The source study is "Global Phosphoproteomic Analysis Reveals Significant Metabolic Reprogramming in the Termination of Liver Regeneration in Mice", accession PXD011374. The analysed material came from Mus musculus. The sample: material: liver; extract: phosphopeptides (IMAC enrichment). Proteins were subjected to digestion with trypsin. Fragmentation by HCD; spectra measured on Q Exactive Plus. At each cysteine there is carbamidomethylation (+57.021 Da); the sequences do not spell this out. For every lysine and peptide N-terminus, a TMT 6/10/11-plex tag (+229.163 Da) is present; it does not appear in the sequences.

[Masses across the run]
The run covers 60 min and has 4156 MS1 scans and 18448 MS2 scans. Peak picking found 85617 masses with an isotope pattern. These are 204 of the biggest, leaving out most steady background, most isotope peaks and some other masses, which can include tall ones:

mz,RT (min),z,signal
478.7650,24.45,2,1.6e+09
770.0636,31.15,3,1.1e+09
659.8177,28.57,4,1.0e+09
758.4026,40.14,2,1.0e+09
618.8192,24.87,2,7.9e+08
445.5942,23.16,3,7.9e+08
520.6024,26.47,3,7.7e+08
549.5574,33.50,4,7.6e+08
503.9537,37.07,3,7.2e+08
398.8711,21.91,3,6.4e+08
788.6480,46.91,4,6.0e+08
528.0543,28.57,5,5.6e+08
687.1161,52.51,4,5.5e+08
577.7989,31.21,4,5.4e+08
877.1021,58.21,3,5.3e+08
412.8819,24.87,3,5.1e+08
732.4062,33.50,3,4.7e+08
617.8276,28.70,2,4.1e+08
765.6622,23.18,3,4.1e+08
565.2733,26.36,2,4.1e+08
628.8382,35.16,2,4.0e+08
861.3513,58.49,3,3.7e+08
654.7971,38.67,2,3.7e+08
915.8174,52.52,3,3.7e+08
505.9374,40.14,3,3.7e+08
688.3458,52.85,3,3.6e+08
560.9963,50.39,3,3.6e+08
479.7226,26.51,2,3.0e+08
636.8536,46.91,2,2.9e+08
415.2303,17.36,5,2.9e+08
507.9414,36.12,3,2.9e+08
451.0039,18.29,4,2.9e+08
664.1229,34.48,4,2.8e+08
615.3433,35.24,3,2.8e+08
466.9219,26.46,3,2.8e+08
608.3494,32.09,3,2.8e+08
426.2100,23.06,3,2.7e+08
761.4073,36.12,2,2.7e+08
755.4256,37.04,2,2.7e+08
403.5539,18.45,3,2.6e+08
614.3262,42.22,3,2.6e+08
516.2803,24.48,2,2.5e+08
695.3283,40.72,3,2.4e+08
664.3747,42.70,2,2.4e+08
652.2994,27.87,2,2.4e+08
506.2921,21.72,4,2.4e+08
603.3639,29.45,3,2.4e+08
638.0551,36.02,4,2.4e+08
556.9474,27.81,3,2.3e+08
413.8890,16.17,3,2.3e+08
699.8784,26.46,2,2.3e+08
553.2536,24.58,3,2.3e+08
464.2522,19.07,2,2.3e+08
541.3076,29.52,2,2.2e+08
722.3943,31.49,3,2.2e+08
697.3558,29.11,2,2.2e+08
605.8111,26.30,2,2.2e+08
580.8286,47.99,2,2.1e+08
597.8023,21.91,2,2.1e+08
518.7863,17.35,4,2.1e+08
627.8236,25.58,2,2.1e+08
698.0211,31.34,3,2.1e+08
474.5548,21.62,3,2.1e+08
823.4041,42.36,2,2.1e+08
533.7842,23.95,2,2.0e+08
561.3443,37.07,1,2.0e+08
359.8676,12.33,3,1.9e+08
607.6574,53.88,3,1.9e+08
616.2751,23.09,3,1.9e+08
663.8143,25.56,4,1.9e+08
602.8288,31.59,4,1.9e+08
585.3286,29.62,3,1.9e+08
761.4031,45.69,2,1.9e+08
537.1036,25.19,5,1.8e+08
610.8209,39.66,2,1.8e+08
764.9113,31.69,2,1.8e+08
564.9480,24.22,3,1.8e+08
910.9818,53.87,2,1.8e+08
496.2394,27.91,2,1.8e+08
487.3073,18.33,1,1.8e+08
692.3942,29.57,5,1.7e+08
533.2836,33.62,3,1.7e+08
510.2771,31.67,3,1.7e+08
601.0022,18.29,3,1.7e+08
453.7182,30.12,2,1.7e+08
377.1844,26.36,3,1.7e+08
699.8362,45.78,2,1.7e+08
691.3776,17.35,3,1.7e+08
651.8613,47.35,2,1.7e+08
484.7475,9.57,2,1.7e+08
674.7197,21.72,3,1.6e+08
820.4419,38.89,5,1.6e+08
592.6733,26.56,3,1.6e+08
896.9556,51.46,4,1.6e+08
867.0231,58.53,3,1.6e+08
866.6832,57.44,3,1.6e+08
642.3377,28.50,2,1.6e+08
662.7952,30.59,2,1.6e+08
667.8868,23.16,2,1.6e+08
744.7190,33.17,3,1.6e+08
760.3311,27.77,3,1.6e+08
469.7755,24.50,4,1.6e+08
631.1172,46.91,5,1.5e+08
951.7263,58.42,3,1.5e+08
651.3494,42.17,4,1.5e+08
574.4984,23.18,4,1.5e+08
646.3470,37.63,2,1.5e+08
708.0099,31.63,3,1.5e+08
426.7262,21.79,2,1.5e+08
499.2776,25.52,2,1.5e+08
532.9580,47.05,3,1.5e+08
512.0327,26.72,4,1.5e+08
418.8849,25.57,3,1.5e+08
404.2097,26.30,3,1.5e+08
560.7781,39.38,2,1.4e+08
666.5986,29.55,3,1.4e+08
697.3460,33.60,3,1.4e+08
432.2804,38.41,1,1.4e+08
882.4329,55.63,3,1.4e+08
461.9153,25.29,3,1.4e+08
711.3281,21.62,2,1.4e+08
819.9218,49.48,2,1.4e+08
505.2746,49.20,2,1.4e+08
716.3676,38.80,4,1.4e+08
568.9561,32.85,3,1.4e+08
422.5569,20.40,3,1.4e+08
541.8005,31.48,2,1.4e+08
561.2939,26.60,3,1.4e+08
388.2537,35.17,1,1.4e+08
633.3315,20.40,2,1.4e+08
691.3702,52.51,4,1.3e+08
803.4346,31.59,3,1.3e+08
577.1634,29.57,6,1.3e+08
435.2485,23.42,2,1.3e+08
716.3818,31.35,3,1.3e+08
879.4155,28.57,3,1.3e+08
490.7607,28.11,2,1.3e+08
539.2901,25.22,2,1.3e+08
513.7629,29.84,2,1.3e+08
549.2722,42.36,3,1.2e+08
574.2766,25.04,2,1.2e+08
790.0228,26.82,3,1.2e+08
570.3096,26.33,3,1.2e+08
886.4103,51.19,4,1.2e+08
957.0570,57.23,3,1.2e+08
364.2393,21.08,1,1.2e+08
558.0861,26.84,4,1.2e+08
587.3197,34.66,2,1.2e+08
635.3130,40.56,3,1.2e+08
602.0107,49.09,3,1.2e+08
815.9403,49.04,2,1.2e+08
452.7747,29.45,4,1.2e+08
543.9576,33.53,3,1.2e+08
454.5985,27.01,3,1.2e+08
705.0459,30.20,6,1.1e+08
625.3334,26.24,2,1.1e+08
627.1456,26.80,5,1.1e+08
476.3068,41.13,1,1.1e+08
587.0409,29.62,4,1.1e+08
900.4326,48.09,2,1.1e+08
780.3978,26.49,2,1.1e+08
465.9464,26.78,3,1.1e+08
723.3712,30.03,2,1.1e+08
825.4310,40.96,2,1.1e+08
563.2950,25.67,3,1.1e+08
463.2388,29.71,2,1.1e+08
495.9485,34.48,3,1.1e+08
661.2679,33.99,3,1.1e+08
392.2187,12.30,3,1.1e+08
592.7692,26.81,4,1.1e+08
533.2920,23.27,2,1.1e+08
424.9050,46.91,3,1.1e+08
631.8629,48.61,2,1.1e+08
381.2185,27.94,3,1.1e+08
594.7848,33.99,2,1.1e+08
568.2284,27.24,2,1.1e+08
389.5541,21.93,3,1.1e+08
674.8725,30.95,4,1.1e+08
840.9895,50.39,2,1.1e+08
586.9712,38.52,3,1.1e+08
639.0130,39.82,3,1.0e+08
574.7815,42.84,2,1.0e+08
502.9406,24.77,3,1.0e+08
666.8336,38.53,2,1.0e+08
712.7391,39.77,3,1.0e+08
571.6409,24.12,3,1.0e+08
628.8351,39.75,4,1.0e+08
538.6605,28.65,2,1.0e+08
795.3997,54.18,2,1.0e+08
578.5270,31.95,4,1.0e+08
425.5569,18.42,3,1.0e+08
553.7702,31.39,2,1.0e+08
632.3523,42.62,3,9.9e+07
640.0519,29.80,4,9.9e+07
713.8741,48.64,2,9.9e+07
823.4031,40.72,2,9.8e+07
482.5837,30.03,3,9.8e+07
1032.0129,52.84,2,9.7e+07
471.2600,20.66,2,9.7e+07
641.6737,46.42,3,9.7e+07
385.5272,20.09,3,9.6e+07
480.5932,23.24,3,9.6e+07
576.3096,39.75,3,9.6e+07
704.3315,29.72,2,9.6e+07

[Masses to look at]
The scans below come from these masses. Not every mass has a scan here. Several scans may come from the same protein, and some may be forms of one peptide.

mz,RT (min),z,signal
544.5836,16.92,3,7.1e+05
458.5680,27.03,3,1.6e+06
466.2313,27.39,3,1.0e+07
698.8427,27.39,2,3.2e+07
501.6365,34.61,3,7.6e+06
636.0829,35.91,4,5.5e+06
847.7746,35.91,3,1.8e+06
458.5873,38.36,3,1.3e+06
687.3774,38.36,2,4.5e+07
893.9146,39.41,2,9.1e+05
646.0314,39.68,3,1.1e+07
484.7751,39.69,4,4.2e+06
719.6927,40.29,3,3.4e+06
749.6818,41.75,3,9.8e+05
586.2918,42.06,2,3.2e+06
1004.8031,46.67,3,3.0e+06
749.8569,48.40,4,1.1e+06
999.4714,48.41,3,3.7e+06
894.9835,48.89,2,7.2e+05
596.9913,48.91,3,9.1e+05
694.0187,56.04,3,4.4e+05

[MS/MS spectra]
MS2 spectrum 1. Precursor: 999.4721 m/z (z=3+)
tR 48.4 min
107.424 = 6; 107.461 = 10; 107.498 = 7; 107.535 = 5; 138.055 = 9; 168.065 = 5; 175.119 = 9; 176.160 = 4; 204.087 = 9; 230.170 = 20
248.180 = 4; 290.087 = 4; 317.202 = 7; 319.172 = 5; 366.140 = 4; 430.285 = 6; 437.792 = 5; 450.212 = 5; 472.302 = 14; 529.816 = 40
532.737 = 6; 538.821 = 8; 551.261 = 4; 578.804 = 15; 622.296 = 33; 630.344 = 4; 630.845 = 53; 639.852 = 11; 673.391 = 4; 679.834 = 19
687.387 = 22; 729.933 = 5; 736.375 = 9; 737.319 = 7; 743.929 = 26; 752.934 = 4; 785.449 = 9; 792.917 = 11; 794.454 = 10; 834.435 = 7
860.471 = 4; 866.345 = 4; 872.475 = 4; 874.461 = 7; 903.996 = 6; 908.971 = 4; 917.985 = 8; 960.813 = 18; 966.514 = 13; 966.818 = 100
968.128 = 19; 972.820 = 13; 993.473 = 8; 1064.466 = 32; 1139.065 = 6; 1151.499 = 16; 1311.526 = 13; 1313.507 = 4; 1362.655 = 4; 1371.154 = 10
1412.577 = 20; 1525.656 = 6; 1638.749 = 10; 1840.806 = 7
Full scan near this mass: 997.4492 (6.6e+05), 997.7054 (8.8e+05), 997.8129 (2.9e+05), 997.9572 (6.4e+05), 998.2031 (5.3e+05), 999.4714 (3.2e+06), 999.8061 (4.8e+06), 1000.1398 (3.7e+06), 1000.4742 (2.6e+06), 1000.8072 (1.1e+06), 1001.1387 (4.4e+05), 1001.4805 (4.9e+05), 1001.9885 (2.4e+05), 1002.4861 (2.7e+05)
Proposed peptide: SLSKS(+79.97)DSDLLTCSPTEDATMGSR
How sure: highly likely, 95%
Protein: Ankyrin repeat and SAM domain-containing protein 1A (Anks1a, P59672)
Fragment assignments: 175.119 y1, 319.172 y3, 450.212 y4, 551.261 y5, 622.296 y6, 737.319 y7, 1064.466 y10, 532.737 y10 2+, 1151.499 y11, 1311.526 y12, 1412.577 y13, 1525.656 y14, 1638.749 y15, 1840.806 y17, 317.202 b1, 430.285 b2, 437.792 b4 2+, 578.804 b6 2+, 679.834 b8 2+, 736.375 b9 2+, 792.917 b10 2+, 472.302 b5-H3PO4 2+, 529.816 b6-H3PO4 2+, 630.845 b8-H3PO4 2+, 687.387 b9-H3PO4 2+, 743.929 b10-H3PO4 2+, 794.454 b11-H3PO4 2+, 834.435 b11-H2O 2+, 874.461 b12-H3PO4 2+, 917.985 b13-H3PO4 2+, 966.514 b14-H3PO4 2+, 1139.065 b17-H3PO4 2+, 1362.655 b22-H3PO4 2+, 966.818 parent-H3PO4 3+, 993.473 parent-H2O 3+, 230.170 cleaved tag

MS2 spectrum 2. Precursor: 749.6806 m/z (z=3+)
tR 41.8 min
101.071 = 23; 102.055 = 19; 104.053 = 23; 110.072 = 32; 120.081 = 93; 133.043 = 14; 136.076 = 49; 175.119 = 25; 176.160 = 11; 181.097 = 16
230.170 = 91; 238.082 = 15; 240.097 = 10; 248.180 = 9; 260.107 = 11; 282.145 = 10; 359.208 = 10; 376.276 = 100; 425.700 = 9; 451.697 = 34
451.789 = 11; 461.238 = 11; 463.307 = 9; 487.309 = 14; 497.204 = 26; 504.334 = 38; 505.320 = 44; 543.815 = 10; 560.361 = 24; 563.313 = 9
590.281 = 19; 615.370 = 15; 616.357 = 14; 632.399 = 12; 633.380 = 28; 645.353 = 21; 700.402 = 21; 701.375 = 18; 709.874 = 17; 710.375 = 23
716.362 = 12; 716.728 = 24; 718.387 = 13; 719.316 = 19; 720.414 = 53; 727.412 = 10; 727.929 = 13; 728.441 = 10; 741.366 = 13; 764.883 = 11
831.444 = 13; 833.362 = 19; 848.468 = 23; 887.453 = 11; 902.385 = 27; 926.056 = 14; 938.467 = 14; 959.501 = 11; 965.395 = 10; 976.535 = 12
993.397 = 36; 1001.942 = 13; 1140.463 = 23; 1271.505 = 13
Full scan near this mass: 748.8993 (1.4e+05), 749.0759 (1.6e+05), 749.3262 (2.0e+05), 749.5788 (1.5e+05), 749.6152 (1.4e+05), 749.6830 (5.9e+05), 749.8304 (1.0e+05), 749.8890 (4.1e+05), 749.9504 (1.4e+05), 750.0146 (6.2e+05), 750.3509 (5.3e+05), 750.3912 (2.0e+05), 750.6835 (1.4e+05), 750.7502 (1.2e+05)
Proposed peptide: CAEENCFMQQSQEK
How sure: almost certain, 99%
Protein: Complement C3 (C3, P01027)
Fragment assignments: 376.276 y1, 505.320 y2, 633.380 y3, 720.414 y4, 848.468 y5, 976.535 y6, 461.238 b2, 590.281 b3, 719.316 b4, 833.362 b5, 993.397 b6, 1140.463 b7, 1271.505 b8, 487.309 y2-H2O, 615.370 y3-H2O, 616.357 y3-NH3, 831.444 y5-NH3, 959.501 y6-NH3, 965.395 a6, 260.107 internal-MQ, 101.071 Imm-Q, 102.055 Imm-E, 104.053 Imm-M, 120.081 Imm-F, 133.043 Imm-C(cam), 230.170 cleaved tag

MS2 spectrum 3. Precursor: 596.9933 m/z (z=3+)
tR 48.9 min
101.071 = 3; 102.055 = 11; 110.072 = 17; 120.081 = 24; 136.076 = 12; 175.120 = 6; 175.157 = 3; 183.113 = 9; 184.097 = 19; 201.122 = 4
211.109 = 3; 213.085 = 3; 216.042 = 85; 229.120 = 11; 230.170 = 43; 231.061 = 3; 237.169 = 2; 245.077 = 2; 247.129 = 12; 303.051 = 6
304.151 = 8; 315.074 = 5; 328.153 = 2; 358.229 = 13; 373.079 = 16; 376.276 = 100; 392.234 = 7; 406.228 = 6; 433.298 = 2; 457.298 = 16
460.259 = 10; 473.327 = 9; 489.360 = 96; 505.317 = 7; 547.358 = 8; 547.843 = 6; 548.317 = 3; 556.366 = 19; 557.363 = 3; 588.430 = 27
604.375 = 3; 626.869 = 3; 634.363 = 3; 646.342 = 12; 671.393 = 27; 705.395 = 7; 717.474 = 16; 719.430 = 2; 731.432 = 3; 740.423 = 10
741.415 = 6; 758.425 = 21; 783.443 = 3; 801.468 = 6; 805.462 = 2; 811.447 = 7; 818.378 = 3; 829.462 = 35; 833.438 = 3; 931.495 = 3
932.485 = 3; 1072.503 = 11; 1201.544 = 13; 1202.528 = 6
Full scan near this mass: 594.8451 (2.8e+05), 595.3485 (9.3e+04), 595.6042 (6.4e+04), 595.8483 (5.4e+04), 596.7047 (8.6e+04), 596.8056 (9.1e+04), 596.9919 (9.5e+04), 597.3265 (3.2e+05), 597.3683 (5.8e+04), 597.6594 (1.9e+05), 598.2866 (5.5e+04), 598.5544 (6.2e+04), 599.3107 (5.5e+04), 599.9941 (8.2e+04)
Proposed peptide: QVVDSAY(+79.97)EVIK
How sure: highly likely, 90%
Protein: L-lactate dehydrogenase A chain (Ldha, P06151)
Fragment assignments: 376.276 y1, 489.360 y2, 588.430 y3, 717.474 y4, 358.229 b1, 457.298 b2, 556.366 b3, 671.393 b4, 758.425 b5, 829.462 b6, 1201.544 b8, 811.447 b6-H2O, 801.468 a6, 201.122 internal-EV-CO, 211.109 internal-EV-H2O, 229.120 internal-EV, 315.074 internal-AY(+79.97), 373.079 internal-Y(+79.97)E, 101.071 Imm-Q, 102.055 Imm-E, 136.076 Imm-Y, 216.042 Imm-Y(ph), 230.170 cleaved tag

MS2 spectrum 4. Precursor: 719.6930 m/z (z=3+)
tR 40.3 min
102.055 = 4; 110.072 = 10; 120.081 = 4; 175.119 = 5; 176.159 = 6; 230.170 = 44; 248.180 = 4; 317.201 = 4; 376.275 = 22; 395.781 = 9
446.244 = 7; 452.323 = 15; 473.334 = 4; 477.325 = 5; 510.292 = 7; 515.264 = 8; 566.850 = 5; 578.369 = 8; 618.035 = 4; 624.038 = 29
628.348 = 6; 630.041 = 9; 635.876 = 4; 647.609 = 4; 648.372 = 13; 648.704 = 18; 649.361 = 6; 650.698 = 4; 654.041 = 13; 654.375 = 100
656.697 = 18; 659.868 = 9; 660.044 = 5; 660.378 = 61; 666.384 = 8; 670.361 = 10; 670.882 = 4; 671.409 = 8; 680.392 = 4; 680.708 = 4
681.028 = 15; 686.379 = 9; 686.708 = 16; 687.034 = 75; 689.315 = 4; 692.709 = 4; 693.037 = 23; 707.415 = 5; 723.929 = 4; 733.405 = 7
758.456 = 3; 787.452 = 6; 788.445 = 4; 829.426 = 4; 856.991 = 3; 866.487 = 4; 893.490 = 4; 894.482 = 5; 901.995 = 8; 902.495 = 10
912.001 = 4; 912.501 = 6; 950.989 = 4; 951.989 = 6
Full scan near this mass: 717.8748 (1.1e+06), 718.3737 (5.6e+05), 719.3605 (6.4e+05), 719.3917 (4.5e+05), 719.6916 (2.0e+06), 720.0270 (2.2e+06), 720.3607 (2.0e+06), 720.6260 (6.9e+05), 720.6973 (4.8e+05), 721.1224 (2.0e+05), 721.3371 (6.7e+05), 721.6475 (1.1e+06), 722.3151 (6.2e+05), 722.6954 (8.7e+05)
Proposed peptide: SES(+79.97)LSNCS(+79.97)IGKK
How sure: highly likely, 95%
Protein: Ankyrin repeat and SAM domain-containing protein 1A (Anks1a, P59672)
Fragment assignments: 376.275 y1, 395.781 y3 2+, 452.323 y4 2+, 317.201 b1, 446.244 b2, 566.850 y6-H3PO4 2+, 723.929 y9-H3PO4 2+, 515.264 b3-H3PO4, 628.348 b4-H3PO4, 829.426 b6-H3PO4, 687.034 parent-H3PO4 3+, 102.055 Imm-E, 230.170 cleaved tag

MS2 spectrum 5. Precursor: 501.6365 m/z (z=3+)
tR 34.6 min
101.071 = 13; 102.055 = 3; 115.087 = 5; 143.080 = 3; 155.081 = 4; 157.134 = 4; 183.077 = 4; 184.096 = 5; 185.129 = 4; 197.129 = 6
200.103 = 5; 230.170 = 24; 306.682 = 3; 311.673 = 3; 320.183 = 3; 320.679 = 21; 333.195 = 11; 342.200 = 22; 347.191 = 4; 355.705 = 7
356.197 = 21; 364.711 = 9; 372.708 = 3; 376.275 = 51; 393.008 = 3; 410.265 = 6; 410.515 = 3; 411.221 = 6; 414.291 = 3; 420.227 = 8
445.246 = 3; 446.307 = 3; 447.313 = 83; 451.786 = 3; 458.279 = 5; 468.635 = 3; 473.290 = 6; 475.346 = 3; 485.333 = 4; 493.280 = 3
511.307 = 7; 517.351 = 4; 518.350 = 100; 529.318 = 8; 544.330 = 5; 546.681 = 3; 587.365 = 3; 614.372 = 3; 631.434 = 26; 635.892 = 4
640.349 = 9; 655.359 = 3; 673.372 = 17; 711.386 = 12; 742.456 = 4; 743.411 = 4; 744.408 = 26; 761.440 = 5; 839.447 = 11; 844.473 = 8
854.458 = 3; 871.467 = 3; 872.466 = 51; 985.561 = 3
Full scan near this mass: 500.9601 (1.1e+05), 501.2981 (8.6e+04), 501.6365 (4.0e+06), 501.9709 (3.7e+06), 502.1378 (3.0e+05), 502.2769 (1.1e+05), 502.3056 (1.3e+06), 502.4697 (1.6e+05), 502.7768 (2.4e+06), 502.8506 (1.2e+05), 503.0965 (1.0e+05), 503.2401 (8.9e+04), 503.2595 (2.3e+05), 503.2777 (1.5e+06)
Proposed peptide: AEVVDEIAAK
How sure: more likely than not, 65%
Protein: Nuclear protein localization protein 4 homolog (Nploc4, A0A991EQV5), if the peptide is right
Fragment assignments: 376.275 y1, 447.313 y2, 518.350 y3, 631.434 y4, 529.318 b3, 743.411 b5, 511.307 b3-H2O, 115.087 internal-AA-CO, 143.080 internal-AA, 157.134 internal-IA-CO, 185.129 internal-IA, 102.055 Imm-E, 230.170 cleaved tag

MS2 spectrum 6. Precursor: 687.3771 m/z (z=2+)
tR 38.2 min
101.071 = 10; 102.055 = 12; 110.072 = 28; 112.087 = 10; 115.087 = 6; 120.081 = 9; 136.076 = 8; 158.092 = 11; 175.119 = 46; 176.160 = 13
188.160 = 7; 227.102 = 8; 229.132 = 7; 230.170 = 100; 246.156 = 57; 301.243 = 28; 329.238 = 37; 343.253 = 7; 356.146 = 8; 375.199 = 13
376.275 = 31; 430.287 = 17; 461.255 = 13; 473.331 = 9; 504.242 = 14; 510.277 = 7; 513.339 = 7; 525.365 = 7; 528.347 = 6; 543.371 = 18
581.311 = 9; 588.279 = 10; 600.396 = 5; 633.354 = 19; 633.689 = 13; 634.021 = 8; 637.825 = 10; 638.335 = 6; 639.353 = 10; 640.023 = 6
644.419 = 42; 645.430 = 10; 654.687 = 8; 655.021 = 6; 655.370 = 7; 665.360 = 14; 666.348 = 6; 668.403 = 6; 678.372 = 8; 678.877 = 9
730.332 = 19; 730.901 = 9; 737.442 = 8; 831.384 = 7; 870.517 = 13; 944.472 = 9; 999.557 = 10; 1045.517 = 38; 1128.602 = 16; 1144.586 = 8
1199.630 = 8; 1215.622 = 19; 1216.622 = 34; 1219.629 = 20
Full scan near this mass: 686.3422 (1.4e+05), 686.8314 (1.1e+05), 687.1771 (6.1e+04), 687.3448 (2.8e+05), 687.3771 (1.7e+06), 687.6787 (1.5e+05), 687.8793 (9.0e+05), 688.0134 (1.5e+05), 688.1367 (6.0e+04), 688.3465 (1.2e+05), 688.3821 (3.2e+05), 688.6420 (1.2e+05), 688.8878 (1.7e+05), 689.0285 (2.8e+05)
Proposed peptide: VTLTPEEEAR
How sure: almost certain, 99%
Protein: L-lactate dehydrogenase A chain (Ldha, P06151)
Fragment assignments: 175.119 y1, 246.156 y2, 375.199 y3, 504.242 y4, 730.332 y6, 831.384 y7, 944.472 y8, 1045.517 y9, 329.238 b1, 430.287 b2, 543.371 b3, 644.419 b4, 870.517 b6, 999.557 b7, 1128.602 b8, 1199.630 b9, 158.092 y1-NH3, 229.132 y2-NH3, 525.365 b3-H2O, 301.243 a1, 678.372 parent-H2O 2+, 227.102 internal-PE, 356.146 internal-PEE, 102.055 Imm-E, 112.087 Imm-R-NH3, 230.170 cleaved tag, 678.877 parent-H2O 2+ isotope

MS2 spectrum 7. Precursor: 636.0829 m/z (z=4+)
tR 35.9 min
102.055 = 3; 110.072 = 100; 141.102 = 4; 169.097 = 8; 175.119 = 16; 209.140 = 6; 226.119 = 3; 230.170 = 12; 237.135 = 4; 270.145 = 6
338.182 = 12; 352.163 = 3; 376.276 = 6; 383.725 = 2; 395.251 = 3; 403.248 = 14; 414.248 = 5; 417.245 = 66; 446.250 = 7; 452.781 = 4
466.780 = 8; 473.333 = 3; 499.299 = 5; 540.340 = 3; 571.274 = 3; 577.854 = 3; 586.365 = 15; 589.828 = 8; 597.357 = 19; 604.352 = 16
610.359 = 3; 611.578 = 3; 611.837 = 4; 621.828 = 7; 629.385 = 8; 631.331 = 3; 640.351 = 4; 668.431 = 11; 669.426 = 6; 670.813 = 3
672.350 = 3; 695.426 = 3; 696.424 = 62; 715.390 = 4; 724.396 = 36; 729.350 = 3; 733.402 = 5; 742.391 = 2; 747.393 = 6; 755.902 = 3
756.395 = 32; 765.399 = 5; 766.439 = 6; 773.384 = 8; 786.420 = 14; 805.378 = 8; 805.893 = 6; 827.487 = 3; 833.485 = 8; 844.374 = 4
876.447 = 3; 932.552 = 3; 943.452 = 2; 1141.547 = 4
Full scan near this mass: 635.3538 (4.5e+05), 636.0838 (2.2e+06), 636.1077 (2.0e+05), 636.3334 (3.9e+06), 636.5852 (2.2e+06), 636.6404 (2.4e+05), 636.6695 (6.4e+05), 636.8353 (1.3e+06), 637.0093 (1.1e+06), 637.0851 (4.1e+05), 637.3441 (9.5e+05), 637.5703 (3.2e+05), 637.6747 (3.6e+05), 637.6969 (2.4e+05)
Proposed peptide: GPGVGVHVPATPQGS(+79.97)PM(+15.99)KDR
How sure: highly likely, 90%
Protein: Tubulin-specific chaperone cofactor E-like protein (Tbcel, Q8C5W3)
Fragment assignments: 175.119 y1, 446.250 y5 2+, 670.813 y9 2+, 805.378 y12 2+, 540.340 b4, 597.357 b5, 696.424 b6, 833.485 b7, 417.245 b7 2+, 932.552 b8, 466.780 b8 2+, 414.248 y5-CH4SO 2+, 621.828 y9-H3PO4 2+, 672.350 y10-H3PO4 2+, 756.395 y12-H3PO4 2+, 773.384 y12-CH4SO 2+, 733.402 b14-H2O 2+, 668.431 a6, 141.102 internal-PA-CO, 169.097 internal-PA, 209.140 internal-VH-CO, 226.119 internal-PQ, 237.135 internal-VH, 270.145 internal-PAT, 110.072 Imm-H, 230.170 cleaved tag

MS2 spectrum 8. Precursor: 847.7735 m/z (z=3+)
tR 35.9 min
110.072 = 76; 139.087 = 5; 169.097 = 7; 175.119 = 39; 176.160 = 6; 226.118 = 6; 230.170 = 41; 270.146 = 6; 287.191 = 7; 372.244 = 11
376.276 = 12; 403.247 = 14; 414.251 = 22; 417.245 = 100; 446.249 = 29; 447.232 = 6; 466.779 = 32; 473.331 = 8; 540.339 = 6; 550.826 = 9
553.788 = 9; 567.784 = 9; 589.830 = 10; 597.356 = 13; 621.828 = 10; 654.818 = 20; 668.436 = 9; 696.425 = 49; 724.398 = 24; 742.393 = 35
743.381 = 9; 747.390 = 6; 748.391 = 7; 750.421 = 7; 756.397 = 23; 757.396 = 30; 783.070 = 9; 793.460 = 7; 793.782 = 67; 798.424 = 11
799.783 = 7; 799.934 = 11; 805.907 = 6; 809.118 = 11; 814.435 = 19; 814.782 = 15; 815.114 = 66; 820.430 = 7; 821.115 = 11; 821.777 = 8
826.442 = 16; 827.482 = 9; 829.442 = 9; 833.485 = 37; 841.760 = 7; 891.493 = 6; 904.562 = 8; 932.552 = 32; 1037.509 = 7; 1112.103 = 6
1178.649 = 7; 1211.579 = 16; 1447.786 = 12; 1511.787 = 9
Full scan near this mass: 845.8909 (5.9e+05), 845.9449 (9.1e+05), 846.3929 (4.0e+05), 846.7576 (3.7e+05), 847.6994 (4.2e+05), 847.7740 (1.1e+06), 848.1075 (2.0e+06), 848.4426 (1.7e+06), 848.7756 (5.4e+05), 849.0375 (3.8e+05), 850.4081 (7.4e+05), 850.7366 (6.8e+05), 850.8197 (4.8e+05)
The same neutral mass as scan 7, in a different charge state and at about the same time. Recurring here: that scan's b5, b6, b7, b7 2+, b8, b8 2+, y1 and y5 2+.
Proposed peptide: GPGVGVHVPATPQGS(+79.97)PM(+15.99)KDR
How sure: almost certain, 98%
Protein: Tubulin-specific chaperone cofactor E-like protein (Tbcel, Q8C5W3)
Fragment assignments: 175.119 y1, 891.493 y5, 446.249 y5 2+, 287.191 b1, 540.339 b4, 597.356 b5, 696.425 b6, 833.485 b7, 417.245 b7 2+, 932.552 b8, 466.779 b8 2+, 550.826 b10 2+, 414.251 y5-CH4SO 2+, 621.828 y9-H3PO4 2+, 1511.787 y12-H3PO4, 756.397 y12-H3PO4 2+, 904.562 a8, 815.114 parent-H3PO4 3+, 826.442 parent-CH4SO 3+, 169.097 internal-PA, 226.118 internal-PQ, 270.146 internal-PAT, 110.072 Imm-H, 230.170 cleaved tag

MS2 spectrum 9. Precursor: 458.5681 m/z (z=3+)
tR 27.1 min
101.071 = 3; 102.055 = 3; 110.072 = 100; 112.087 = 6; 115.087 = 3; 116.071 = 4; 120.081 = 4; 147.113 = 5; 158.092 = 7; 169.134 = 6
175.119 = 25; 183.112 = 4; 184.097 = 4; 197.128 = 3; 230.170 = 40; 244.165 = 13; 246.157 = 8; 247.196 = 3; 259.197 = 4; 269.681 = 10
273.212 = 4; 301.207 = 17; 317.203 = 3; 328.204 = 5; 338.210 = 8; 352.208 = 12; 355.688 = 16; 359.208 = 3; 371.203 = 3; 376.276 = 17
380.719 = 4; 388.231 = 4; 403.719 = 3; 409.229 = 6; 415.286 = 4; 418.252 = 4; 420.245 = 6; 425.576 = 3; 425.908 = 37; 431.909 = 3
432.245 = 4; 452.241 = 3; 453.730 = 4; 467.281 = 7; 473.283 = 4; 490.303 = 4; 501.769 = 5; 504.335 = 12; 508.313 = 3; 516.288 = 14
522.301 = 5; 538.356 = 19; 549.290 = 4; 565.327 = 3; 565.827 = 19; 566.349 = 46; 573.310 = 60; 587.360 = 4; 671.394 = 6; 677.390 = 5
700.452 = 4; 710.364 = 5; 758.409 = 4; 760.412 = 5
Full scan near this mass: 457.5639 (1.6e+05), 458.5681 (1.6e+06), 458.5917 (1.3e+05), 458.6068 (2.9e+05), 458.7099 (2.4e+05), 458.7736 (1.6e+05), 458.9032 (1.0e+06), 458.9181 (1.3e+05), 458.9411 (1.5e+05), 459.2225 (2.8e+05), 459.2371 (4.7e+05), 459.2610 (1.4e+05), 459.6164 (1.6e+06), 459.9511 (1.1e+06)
Proposed peptide: APS(+79.97)VHGGAGGVR
How sure: almost certain, 99%
Protein: Keratin, type I cytoskeletal 23 (Krt23, Q99PS0) (or a close relative), a common contaminant
Fragment assignments: 175.119 y1, 388.231 y4, 516.288 y6, 573.310 y7, 710.364 y8, 355.688 y8 2+, 301.207 b1, 158.092 y1-NH3, 371.203 y4-NH3, 467.281 b3-H3PO4, 566.349 b4-H3PO4, 352.208 b5-H3PO4 2+, 380.719 b6-H3PO4 2+, 409.229 b7-H3PO4 2+, 501.769 b10-H3PO4 2+, 273.212 a1, 425.908 parent-H3PO4 3+, 110.072 Imm-H, 112.087 Imm-R-NH3, 230.170 cleaved tag

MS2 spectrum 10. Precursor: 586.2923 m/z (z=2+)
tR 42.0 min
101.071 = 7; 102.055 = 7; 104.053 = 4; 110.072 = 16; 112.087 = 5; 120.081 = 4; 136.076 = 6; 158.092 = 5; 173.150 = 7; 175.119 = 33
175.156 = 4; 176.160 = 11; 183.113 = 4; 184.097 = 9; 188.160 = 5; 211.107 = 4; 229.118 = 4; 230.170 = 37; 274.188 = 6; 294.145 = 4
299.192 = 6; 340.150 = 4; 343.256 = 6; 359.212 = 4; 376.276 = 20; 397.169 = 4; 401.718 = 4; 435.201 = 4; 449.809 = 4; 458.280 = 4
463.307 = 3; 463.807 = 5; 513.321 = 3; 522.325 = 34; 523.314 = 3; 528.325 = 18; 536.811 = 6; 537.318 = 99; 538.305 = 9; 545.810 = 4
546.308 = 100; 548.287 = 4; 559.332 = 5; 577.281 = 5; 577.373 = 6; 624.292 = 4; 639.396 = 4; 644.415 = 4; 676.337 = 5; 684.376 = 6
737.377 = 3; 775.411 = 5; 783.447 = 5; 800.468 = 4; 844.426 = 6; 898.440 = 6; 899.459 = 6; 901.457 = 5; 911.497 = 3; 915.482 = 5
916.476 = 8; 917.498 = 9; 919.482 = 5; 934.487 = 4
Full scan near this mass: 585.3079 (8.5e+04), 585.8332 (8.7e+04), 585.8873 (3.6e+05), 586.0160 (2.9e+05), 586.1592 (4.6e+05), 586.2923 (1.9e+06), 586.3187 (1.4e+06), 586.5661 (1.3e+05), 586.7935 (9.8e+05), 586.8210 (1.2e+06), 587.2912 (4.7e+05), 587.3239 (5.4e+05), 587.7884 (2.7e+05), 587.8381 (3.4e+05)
Proposed peptide: S(+79.97)VQLMER
How sure: more likely than not, 80%
Protein: Complement C3 (C3, P01027), if the peptide is right
Fragment assignments: 175.119 y1, 435.201 y3, 548.287 y4, 676.337 y5, 775.411 y6, 397.169 b1, 624.292 b3, 737.377 b4, 158.092 y1-NH3, 639.396 b4-H3PO4, 577.281 parent-H2O 2+, 101.071 Imm-Q, 102.055 Imm-E, 104.053 Imm-M, 112.087 Imm-R-NH3, 230.170 cleaved tag

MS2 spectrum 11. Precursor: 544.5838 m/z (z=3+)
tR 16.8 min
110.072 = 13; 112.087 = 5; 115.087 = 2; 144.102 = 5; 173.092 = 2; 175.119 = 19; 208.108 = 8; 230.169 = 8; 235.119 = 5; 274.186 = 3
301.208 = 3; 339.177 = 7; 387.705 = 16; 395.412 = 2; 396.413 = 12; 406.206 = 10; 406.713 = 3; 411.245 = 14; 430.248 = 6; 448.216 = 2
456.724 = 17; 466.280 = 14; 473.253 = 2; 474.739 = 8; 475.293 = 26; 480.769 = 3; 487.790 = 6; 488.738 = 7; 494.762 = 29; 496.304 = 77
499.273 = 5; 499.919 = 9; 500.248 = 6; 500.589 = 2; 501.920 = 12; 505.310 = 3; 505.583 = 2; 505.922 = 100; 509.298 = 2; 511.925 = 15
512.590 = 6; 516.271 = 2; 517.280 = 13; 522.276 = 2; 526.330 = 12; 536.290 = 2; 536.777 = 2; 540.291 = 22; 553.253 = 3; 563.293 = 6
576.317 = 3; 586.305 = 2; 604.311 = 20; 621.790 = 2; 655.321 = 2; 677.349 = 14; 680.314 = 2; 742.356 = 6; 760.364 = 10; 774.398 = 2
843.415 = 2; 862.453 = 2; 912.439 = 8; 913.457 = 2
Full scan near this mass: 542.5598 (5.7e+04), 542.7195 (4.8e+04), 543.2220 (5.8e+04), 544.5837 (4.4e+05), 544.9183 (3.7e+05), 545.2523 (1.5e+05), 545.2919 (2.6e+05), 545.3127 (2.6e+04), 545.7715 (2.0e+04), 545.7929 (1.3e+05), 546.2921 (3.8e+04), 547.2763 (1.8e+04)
Proposed peptide: AESSSS(+79.97)PHEHVR
How sure: more likely than not, 80%
Close rivals: AESS(+79.97)SSPHEHVR (less likely, 10%); AESSS(+79.97)SPHEHVR (less likely, 5%)
Protein: Zinc finger protein 407 (Zfp407, G3UVV3)
Fragment assignments for the first candidate: 175.119 y1, 274.186 y2, 411.245 y3, 540.291 y4, 677.349 y5, 339.177 y5 2+, 774.398 y6, 387.705 y6 2+, 301.208 b1, 430.248 b2, 517.280 b3, 604.311 b4, 522.276 y4-H2O, 843.415 y7-H3PO4, 499.273 b3-H2O, 586.305 b4-H2O, 760.364 b6-H3PO4, 576.317 a4, 511.925 parent-H3PO4 3+, 110.072 Imm-H, 112.087 Imm-R-NH3, 230.169 cleaved tag

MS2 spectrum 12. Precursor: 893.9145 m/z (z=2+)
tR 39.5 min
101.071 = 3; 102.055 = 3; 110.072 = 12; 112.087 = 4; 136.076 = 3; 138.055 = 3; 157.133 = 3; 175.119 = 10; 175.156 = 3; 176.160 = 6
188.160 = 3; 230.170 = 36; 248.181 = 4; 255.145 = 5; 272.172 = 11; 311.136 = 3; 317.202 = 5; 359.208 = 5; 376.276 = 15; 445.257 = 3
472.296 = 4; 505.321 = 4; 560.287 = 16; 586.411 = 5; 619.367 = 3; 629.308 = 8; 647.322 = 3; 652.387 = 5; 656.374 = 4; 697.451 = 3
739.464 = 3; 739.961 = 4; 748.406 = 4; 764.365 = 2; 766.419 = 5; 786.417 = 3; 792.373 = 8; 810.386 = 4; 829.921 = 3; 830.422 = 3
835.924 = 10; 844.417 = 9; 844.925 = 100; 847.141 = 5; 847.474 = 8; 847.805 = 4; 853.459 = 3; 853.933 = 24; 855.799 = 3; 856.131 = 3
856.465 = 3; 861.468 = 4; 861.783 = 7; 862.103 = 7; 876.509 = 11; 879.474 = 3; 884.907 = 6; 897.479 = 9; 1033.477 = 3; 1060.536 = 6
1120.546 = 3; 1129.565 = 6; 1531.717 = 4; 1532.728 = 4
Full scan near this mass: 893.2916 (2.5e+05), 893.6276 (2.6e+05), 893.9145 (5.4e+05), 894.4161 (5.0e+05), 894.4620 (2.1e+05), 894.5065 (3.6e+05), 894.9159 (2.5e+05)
Proposed peptide: SQDS(+79.97)YPGSPSLSPR
How sure: about even, 60%
Close rivals: SQDSYPGS(+79.97)PSLSPR (about even, 40%)
Protein: Ran-binding protein 10 (Ranbp10, Q6VN19)
Fragment assignments for the first candidate: 175.119 y1, 272.172 y2, 359.208 y3, 656.374 y6, 897.479 y9, 1060.536 y10, 317.202 b1, 445.257 b2, 560.287 b3, 255.145 y2-NH3, 879.474 y9-H2O, 1129.565 y11-H3PO4, 629.308 b4-H3PO4, 792.373 b5-H3PO4, 1033.477 b8-H3PO4, 844.925 parent-H3PO4 2+, 884.907 parent-H2O 2+, 101.071 Imm-Q, 112.087 Imm-R-NH3, 136.076 Imm-Y, 230.170 cleaved tag

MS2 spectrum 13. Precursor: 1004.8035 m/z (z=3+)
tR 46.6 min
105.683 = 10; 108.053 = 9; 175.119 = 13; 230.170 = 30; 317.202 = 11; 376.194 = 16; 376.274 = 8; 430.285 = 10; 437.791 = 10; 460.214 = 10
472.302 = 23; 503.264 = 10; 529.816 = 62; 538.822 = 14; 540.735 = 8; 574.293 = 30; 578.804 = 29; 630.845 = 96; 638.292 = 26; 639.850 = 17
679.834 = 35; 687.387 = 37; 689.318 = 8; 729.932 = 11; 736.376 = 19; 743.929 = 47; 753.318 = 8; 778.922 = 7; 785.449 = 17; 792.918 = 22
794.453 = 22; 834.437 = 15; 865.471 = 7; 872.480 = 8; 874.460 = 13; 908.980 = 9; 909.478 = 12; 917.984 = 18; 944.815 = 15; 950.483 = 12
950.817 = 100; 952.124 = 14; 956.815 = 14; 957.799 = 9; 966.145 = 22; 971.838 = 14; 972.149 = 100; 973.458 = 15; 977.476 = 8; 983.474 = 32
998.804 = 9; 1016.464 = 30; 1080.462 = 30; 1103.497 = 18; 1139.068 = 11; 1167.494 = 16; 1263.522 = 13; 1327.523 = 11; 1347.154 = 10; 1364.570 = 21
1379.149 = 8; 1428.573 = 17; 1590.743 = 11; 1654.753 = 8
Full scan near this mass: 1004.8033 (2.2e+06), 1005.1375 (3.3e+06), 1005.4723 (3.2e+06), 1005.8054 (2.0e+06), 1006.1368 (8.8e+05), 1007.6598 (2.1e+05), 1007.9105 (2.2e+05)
Relative to scan 1, this peptide measures about 15.99 Da heavier. Recurring here: that scan's b1, b2, b4 2+, b6 2+, b8 2+, b9 2+, b10 2+ and y1. Shifted by that mass, divided by the ion's charge: that scan's y6 to 638.292, y7 to 753.318, y10 to 1080.462, y10 2+ to 540.735, y11 to 1167.494.
Proposed peptide: SLSKS(+79.97)DSDLLTCSPTEDATM(+15.99)GSR
How sure: highly likely, 95%
Protein: Ankyrin repeat and SAM domain-containing protein 1A (Anks1a, P59672)
Fragment assignments: 175.119 y1, 638.292 y6, 753.318 y7, 1080.462 y10, 540.735 y10 2+, 1167.494 y11, 1327.523 y12, 1428.573 y13, 1654.753 y15, 317.202 b1, 430.285 b2, 437.791 b4 2+, 578.804 b6 2+, 679.834 b8 2+, 736.376 b9 2+, 792.918 b10 2+, 574.293 y6-CH4SO, 689.318 y7-CH4SO, 1016.464 y10-CH4SO, 1103.497 y11-CH4SO, 1263.522 y12-CH4SO, 1364.570 y13-CH4SO, 1590.743 y15-CH4SO, 472.302 b5-H3PO4 2+, 529.816 b6-H3PO4 2+, 630.845 b8-H3PO4 2+, 687.387 b9-H3PO4 2+, 743.929 b10-H3PO4 2+, 794.453 b11-H3PO4 2+, 834.437 b11-H2O 2+, 874.460 b12-H3PO4 2+, 917.984 b13-H3PO4 2+, 1139.068 b17-H3PO4 2+, 972.149 parent-H3PO4 3+, 983.474 parent-CH4SO 3+, 998.804 parent-H2O 3+, 230.170 cleaved tag

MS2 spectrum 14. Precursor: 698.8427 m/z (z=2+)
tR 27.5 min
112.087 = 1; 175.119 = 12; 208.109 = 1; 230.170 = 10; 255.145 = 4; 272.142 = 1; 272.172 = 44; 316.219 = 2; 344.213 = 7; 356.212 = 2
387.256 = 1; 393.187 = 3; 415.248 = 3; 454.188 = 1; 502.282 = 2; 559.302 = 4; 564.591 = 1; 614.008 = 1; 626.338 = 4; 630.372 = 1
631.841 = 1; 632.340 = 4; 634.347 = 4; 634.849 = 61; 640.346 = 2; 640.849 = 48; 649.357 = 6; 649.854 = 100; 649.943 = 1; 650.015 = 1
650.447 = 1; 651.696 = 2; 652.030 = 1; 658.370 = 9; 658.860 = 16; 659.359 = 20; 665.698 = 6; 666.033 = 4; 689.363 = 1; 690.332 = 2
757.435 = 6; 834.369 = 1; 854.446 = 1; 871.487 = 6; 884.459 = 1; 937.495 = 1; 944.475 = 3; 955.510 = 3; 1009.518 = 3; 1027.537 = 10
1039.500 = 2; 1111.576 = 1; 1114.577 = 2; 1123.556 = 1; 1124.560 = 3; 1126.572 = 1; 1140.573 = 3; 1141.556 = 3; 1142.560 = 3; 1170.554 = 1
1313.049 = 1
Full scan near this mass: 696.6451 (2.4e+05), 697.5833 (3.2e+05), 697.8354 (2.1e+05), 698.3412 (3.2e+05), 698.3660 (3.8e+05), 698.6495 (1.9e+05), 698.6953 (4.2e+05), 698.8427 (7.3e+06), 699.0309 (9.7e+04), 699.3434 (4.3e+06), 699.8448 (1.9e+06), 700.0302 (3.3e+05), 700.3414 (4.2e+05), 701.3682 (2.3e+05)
Proposed peptide: NASGVVNSS(+79.97)PR
How sure: highly likely, 95%
Protein: Macoilin (Maco1, Q7TQE6)
Fragment assignments: 175.119 y1, 272.172 y2, 344.213 b1, 415.248 b2, 502.282 b3, 559.302 b4, 658.370 b5, 757.435 b6, 871.487 b7, 255.145 y2-NH3, 884.459 y9-H3PO4, 1027.537 b9-H3PO4, 316.219 a1, 387.256 a2, 630.372 a5, 649.854 parent-H3PO4 2+, 690.332 parent-NH3 2+, 112.087 Imm-R-NH3, 230.170 cleaved tag

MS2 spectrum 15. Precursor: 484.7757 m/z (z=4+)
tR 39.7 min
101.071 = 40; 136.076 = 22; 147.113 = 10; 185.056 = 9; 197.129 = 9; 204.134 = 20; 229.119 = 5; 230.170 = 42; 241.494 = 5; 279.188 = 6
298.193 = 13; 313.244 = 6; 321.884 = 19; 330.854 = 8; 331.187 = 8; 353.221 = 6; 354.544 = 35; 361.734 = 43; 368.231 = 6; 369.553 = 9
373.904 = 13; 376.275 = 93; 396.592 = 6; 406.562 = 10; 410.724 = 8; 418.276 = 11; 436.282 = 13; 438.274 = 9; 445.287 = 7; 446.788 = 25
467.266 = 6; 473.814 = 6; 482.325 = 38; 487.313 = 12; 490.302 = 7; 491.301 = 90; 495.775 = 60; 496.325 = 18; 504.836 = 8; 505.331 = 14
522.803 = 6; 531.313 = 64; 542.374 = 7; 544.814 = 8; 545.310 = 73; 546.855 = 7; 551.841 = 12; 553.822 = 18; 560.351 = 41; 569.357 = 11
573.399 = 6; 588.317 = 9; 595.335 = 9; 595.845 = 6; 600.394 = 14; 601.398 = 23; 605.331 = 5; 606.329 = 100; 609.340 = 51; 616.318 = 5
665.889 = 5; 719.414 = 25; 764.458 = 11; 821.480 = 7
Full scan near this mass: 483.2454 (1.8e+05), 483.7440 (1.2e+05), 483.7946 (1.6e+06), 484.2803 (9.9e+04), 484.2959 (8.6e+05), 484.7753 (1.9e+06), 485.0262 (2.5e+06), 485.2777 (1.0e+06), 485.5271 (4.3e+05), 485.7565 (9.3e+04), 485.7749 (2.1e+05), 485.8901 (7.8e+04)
Proposed peptide: RRPT(+79.97)LGVQLDDK
How sure: almost certain, 99%
Protein: THO complex subunit 5 homolog (Thoc5, Q8BKT7)
Fragment assignments: 376.275 y1, 491.301 y2, 606.329 y3, 719.414 y4, 542.374 b2, 410.724 b4 2+, 467.266 b5 2+, 495.775 b6 2+, 330.854 b6 3+, 545.310 b7 2+, 609.340 b8 2+, 406.562 b8 3+, 588.317 y3-H2O, 361.734 b4-H3PO4 2+, 418.276 b5-H3PO4 2+, 446.788 b6-H3PO4 2+, 496.325 b7-H3PO4 2+, 560.351 b8-H3PO4 2+, 229.119 internal-LD, 101.071 Imm-Q, 230.170 cleaved tag, 331.187 b6 3+ isotope

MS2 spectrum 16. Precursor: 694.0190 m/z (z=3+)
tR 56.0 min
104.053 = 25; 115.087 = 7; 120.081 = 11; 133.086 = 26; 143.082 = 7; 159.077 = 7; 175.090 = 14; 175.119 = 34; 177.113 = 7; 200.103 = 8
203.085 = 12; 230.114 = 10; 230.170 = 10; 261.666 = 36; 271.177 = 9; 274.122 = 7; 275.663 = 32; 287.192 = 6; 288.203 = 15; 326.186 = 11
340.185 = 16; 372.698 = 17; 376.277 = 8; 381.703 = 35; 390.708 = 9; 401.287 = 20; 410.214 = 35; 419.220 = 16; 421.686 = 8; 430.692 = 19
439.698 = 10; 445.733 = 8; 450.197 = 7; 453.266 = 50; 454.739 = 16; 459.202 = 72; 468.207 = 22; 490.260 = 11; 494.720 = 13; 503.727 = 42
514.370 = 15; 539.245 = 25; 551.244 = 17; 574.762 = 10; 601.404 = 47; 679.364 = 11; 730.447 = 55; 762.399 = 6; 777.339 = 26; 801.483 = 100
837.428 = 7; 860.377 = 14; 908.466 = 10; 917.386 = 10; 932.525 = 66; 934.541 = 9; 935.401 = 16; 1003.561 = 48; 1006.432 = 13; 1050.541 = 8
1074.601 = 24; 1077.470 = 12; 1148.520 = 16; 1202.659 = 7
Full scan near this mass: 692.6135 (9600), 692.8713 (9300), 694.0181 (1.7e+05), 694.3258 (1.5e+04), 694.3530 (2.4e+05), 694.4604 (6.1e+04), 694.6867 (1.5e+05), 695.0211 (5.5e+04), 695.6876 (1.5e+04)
Proposed peptide: GPS(+79.97)PETGAAAMAESIIIR
How sure: almost certain, 99%
Protein: Nuclear protein localization protein 4 homolog (Nploc4, A0A991EQV5)
Fragment assignments: 175.119 y1, 288.203 y2, 401.287 y3, 514.370 y4, 601.404 y5, 730.447 y6, 801.483 y7, 932.525 y8, 1003.561 y9, 1074.601 y10, 1202.659 y12, 287.192 b1, 551.244 b3, 777.339 b5, 935.401 b7, 1148.520 b10, 271.177 y2-NH3, 453.266 b3-H3PO4, 679.364 b5-H3PO4, 860.377 b6-H2O, 837.428 b7-H3PO4, 908.466 b8-H3PO4, 1050.541 b10-H3PO4, 115.087 internal-AA-CO, 143.082 internal-AA, 159.077 internal-TG, 175.090 internal-AM-CO, 200.103 internal-GAA, 203.085 internal-AM, 230.114 internal-TGA, 274.122 internal-AAM, 104.053 Imm-M, 230.170 cleaved tag

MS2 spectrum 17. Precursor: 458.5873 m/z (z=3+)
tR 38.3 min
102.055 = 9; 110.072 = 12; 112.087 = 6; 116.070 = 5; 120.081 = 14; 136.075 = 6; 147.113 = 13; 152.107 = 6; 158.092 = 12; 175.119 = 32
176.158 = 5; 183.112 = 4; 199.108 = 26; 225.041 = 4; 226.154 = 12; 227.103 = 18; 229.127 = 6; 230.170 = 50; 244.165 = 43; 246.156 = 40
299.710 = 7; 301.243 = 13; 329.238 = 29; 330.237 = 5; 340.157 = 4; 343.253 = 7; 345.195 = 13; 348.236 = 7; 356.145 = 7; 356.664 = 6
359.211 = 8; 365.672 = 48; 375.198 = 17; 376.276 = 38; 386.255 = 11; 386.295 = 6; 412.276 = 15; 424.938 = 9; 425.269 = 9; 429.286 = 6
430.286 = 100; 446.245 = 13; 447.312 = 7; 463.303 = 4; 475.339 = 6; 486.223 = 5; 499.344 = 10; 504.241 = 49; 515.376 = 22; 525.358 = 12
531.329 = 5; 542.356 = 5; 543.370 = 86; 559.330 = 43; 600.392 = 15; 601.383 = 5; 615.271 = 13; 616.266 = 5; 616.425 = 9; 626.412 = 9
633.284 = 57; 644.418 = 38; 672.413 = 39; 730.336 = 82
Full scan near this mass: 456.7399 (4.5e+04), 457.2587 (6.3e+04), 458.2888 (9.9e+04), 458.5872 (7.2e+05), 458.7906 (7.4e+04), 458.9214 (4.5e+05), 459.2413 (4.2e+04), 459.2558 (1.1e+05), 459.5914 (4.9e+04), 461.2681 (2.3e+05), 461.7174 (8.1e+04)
Same neutral mass as scan 6, in a different charge state and at about the same time. The peaks in common include scan 6's b2, b3, b4, y1, y2, y3, y4 and y6.
Proposed peptide: VTLTPEEEAR
How sure: almost certain, 99%
Protein: L-lactate dehydrogenase A chain (Ldha, P06151)
Fragment assignments: 175.119 y1, 246.156 y2, 375.198 y3, 504.241 y4, 633.284 y5, 730.336 y6, 365.672 y6 2+, 329.238 b1, 430.286 b2, 543.370 b3, 644.418 b4, 158.092 y1-NH3, 229.127 y2-NH3, 615.271 y5-H2O, 356.664 y6-H2O 2+, 412.276 b2-H2O, 525.358 b3-H2O, 626.412 b4-H2O, 301.243 a1, 515.376 a3, 616.425 a4, 199.108 internal-TP, 227.103 internal-PE, 356.145 internal-PEE, 102.055 Imm-E, 112.087 Imm-R-NH3, 230.170 cleaved tag

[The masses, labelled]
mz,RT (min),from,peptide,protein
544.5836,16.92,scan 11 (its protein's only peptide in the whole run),AESSSS(+79.97)PHEHVR (site uncertain),Zfp407 (rests on one peptide)
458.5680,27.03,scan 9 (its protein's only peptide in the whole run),APS(+79.97)VHGGAGGVR,"Krt23 (or a close relative), a contaminant (rests on one peptide)"
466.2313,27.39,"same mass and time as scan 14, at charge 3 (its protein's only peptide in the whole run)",NASGVVNSS(+79.97)PR,Maco1 (rests on one peptide)
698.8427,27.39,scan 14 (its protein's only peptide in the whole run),NASGVVNSS(+79.97)PR,Maco1 (rests on one peptide)
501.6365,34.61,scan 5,AEVVDEIAAK (uncertain),"Nploc4, if the peptide is right"
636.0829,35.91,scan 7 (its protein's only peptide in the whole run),GPGVGVHVPATPQGS(+79.97)PM(+15.99)KDR,Tbcel (rests on one peptide)
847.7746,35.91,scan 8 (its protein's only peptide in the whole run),GPGVGVHVPATPQGS(+79.97)PM(+15.99)KDR,Tbcel (rests on one peptide)
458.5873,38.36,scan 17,VTLTPEEEAR,Ldha
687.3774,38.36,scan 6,VTLTPEEEAR,Ldha
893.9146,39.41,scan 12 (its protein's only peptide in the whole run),SQDS(+79.97)YPGSPSLSPR (site uncertain),Ranbp10 (rests on one peptide)
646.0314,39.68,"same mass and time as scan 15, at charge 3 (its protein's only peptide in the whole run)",RRPT(+79.97)LGVQLDDK,Thoc5 (rests on one peptide)
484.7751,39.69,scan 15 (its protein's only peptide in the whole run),RRPT(+79.97)LGVQLDDK,Thoc5 (rests on one peptide)
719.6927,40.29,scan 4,SES(+79.97)LSNCS(+79.97)IGKK,Anks1a
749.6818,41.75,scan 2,CAEENCFMQQSQEK,C3
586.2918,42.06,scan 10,S(+79.97)VQLMER (uncertain),"C3, if the peptide is right"
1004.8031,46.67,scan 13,SLSKS(+79.97)DSDLLTCSPTEDATM(+15.99)GSR,Anks1a
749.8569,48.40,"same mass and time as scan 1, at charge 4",SLSKS(+79.97)DSDLLTCSPTEDATMGSR,Anks1a
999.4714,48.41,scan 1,SLSKS(+79.97)DSDLLTCSPTEDATMGSR,Anks1a
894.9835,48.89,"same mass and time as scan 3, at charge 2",QVVDSAY(+79.97)EVIK,Ldha
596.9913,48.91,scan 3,QVVDSAY(+79.97)EVIK,Ldha
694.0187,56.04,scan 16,GPS(+79.97)PETGAAAMAESIIIR,Nploc4

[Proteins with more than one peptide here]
- Scans 1, 4 and 13: 2 peptides of Ankyrin repeat and SAM domain-containing protein 1A (Anks1a, P59672). These scans cover residues 638-672 of its 1150 residues.
- Scans 3, 6 and 17: 2 peptides of L-lactate dehydrogenase A chain (Ldha, P06151). These scans cover residues 233-243 and 306-315 of its 332 residues.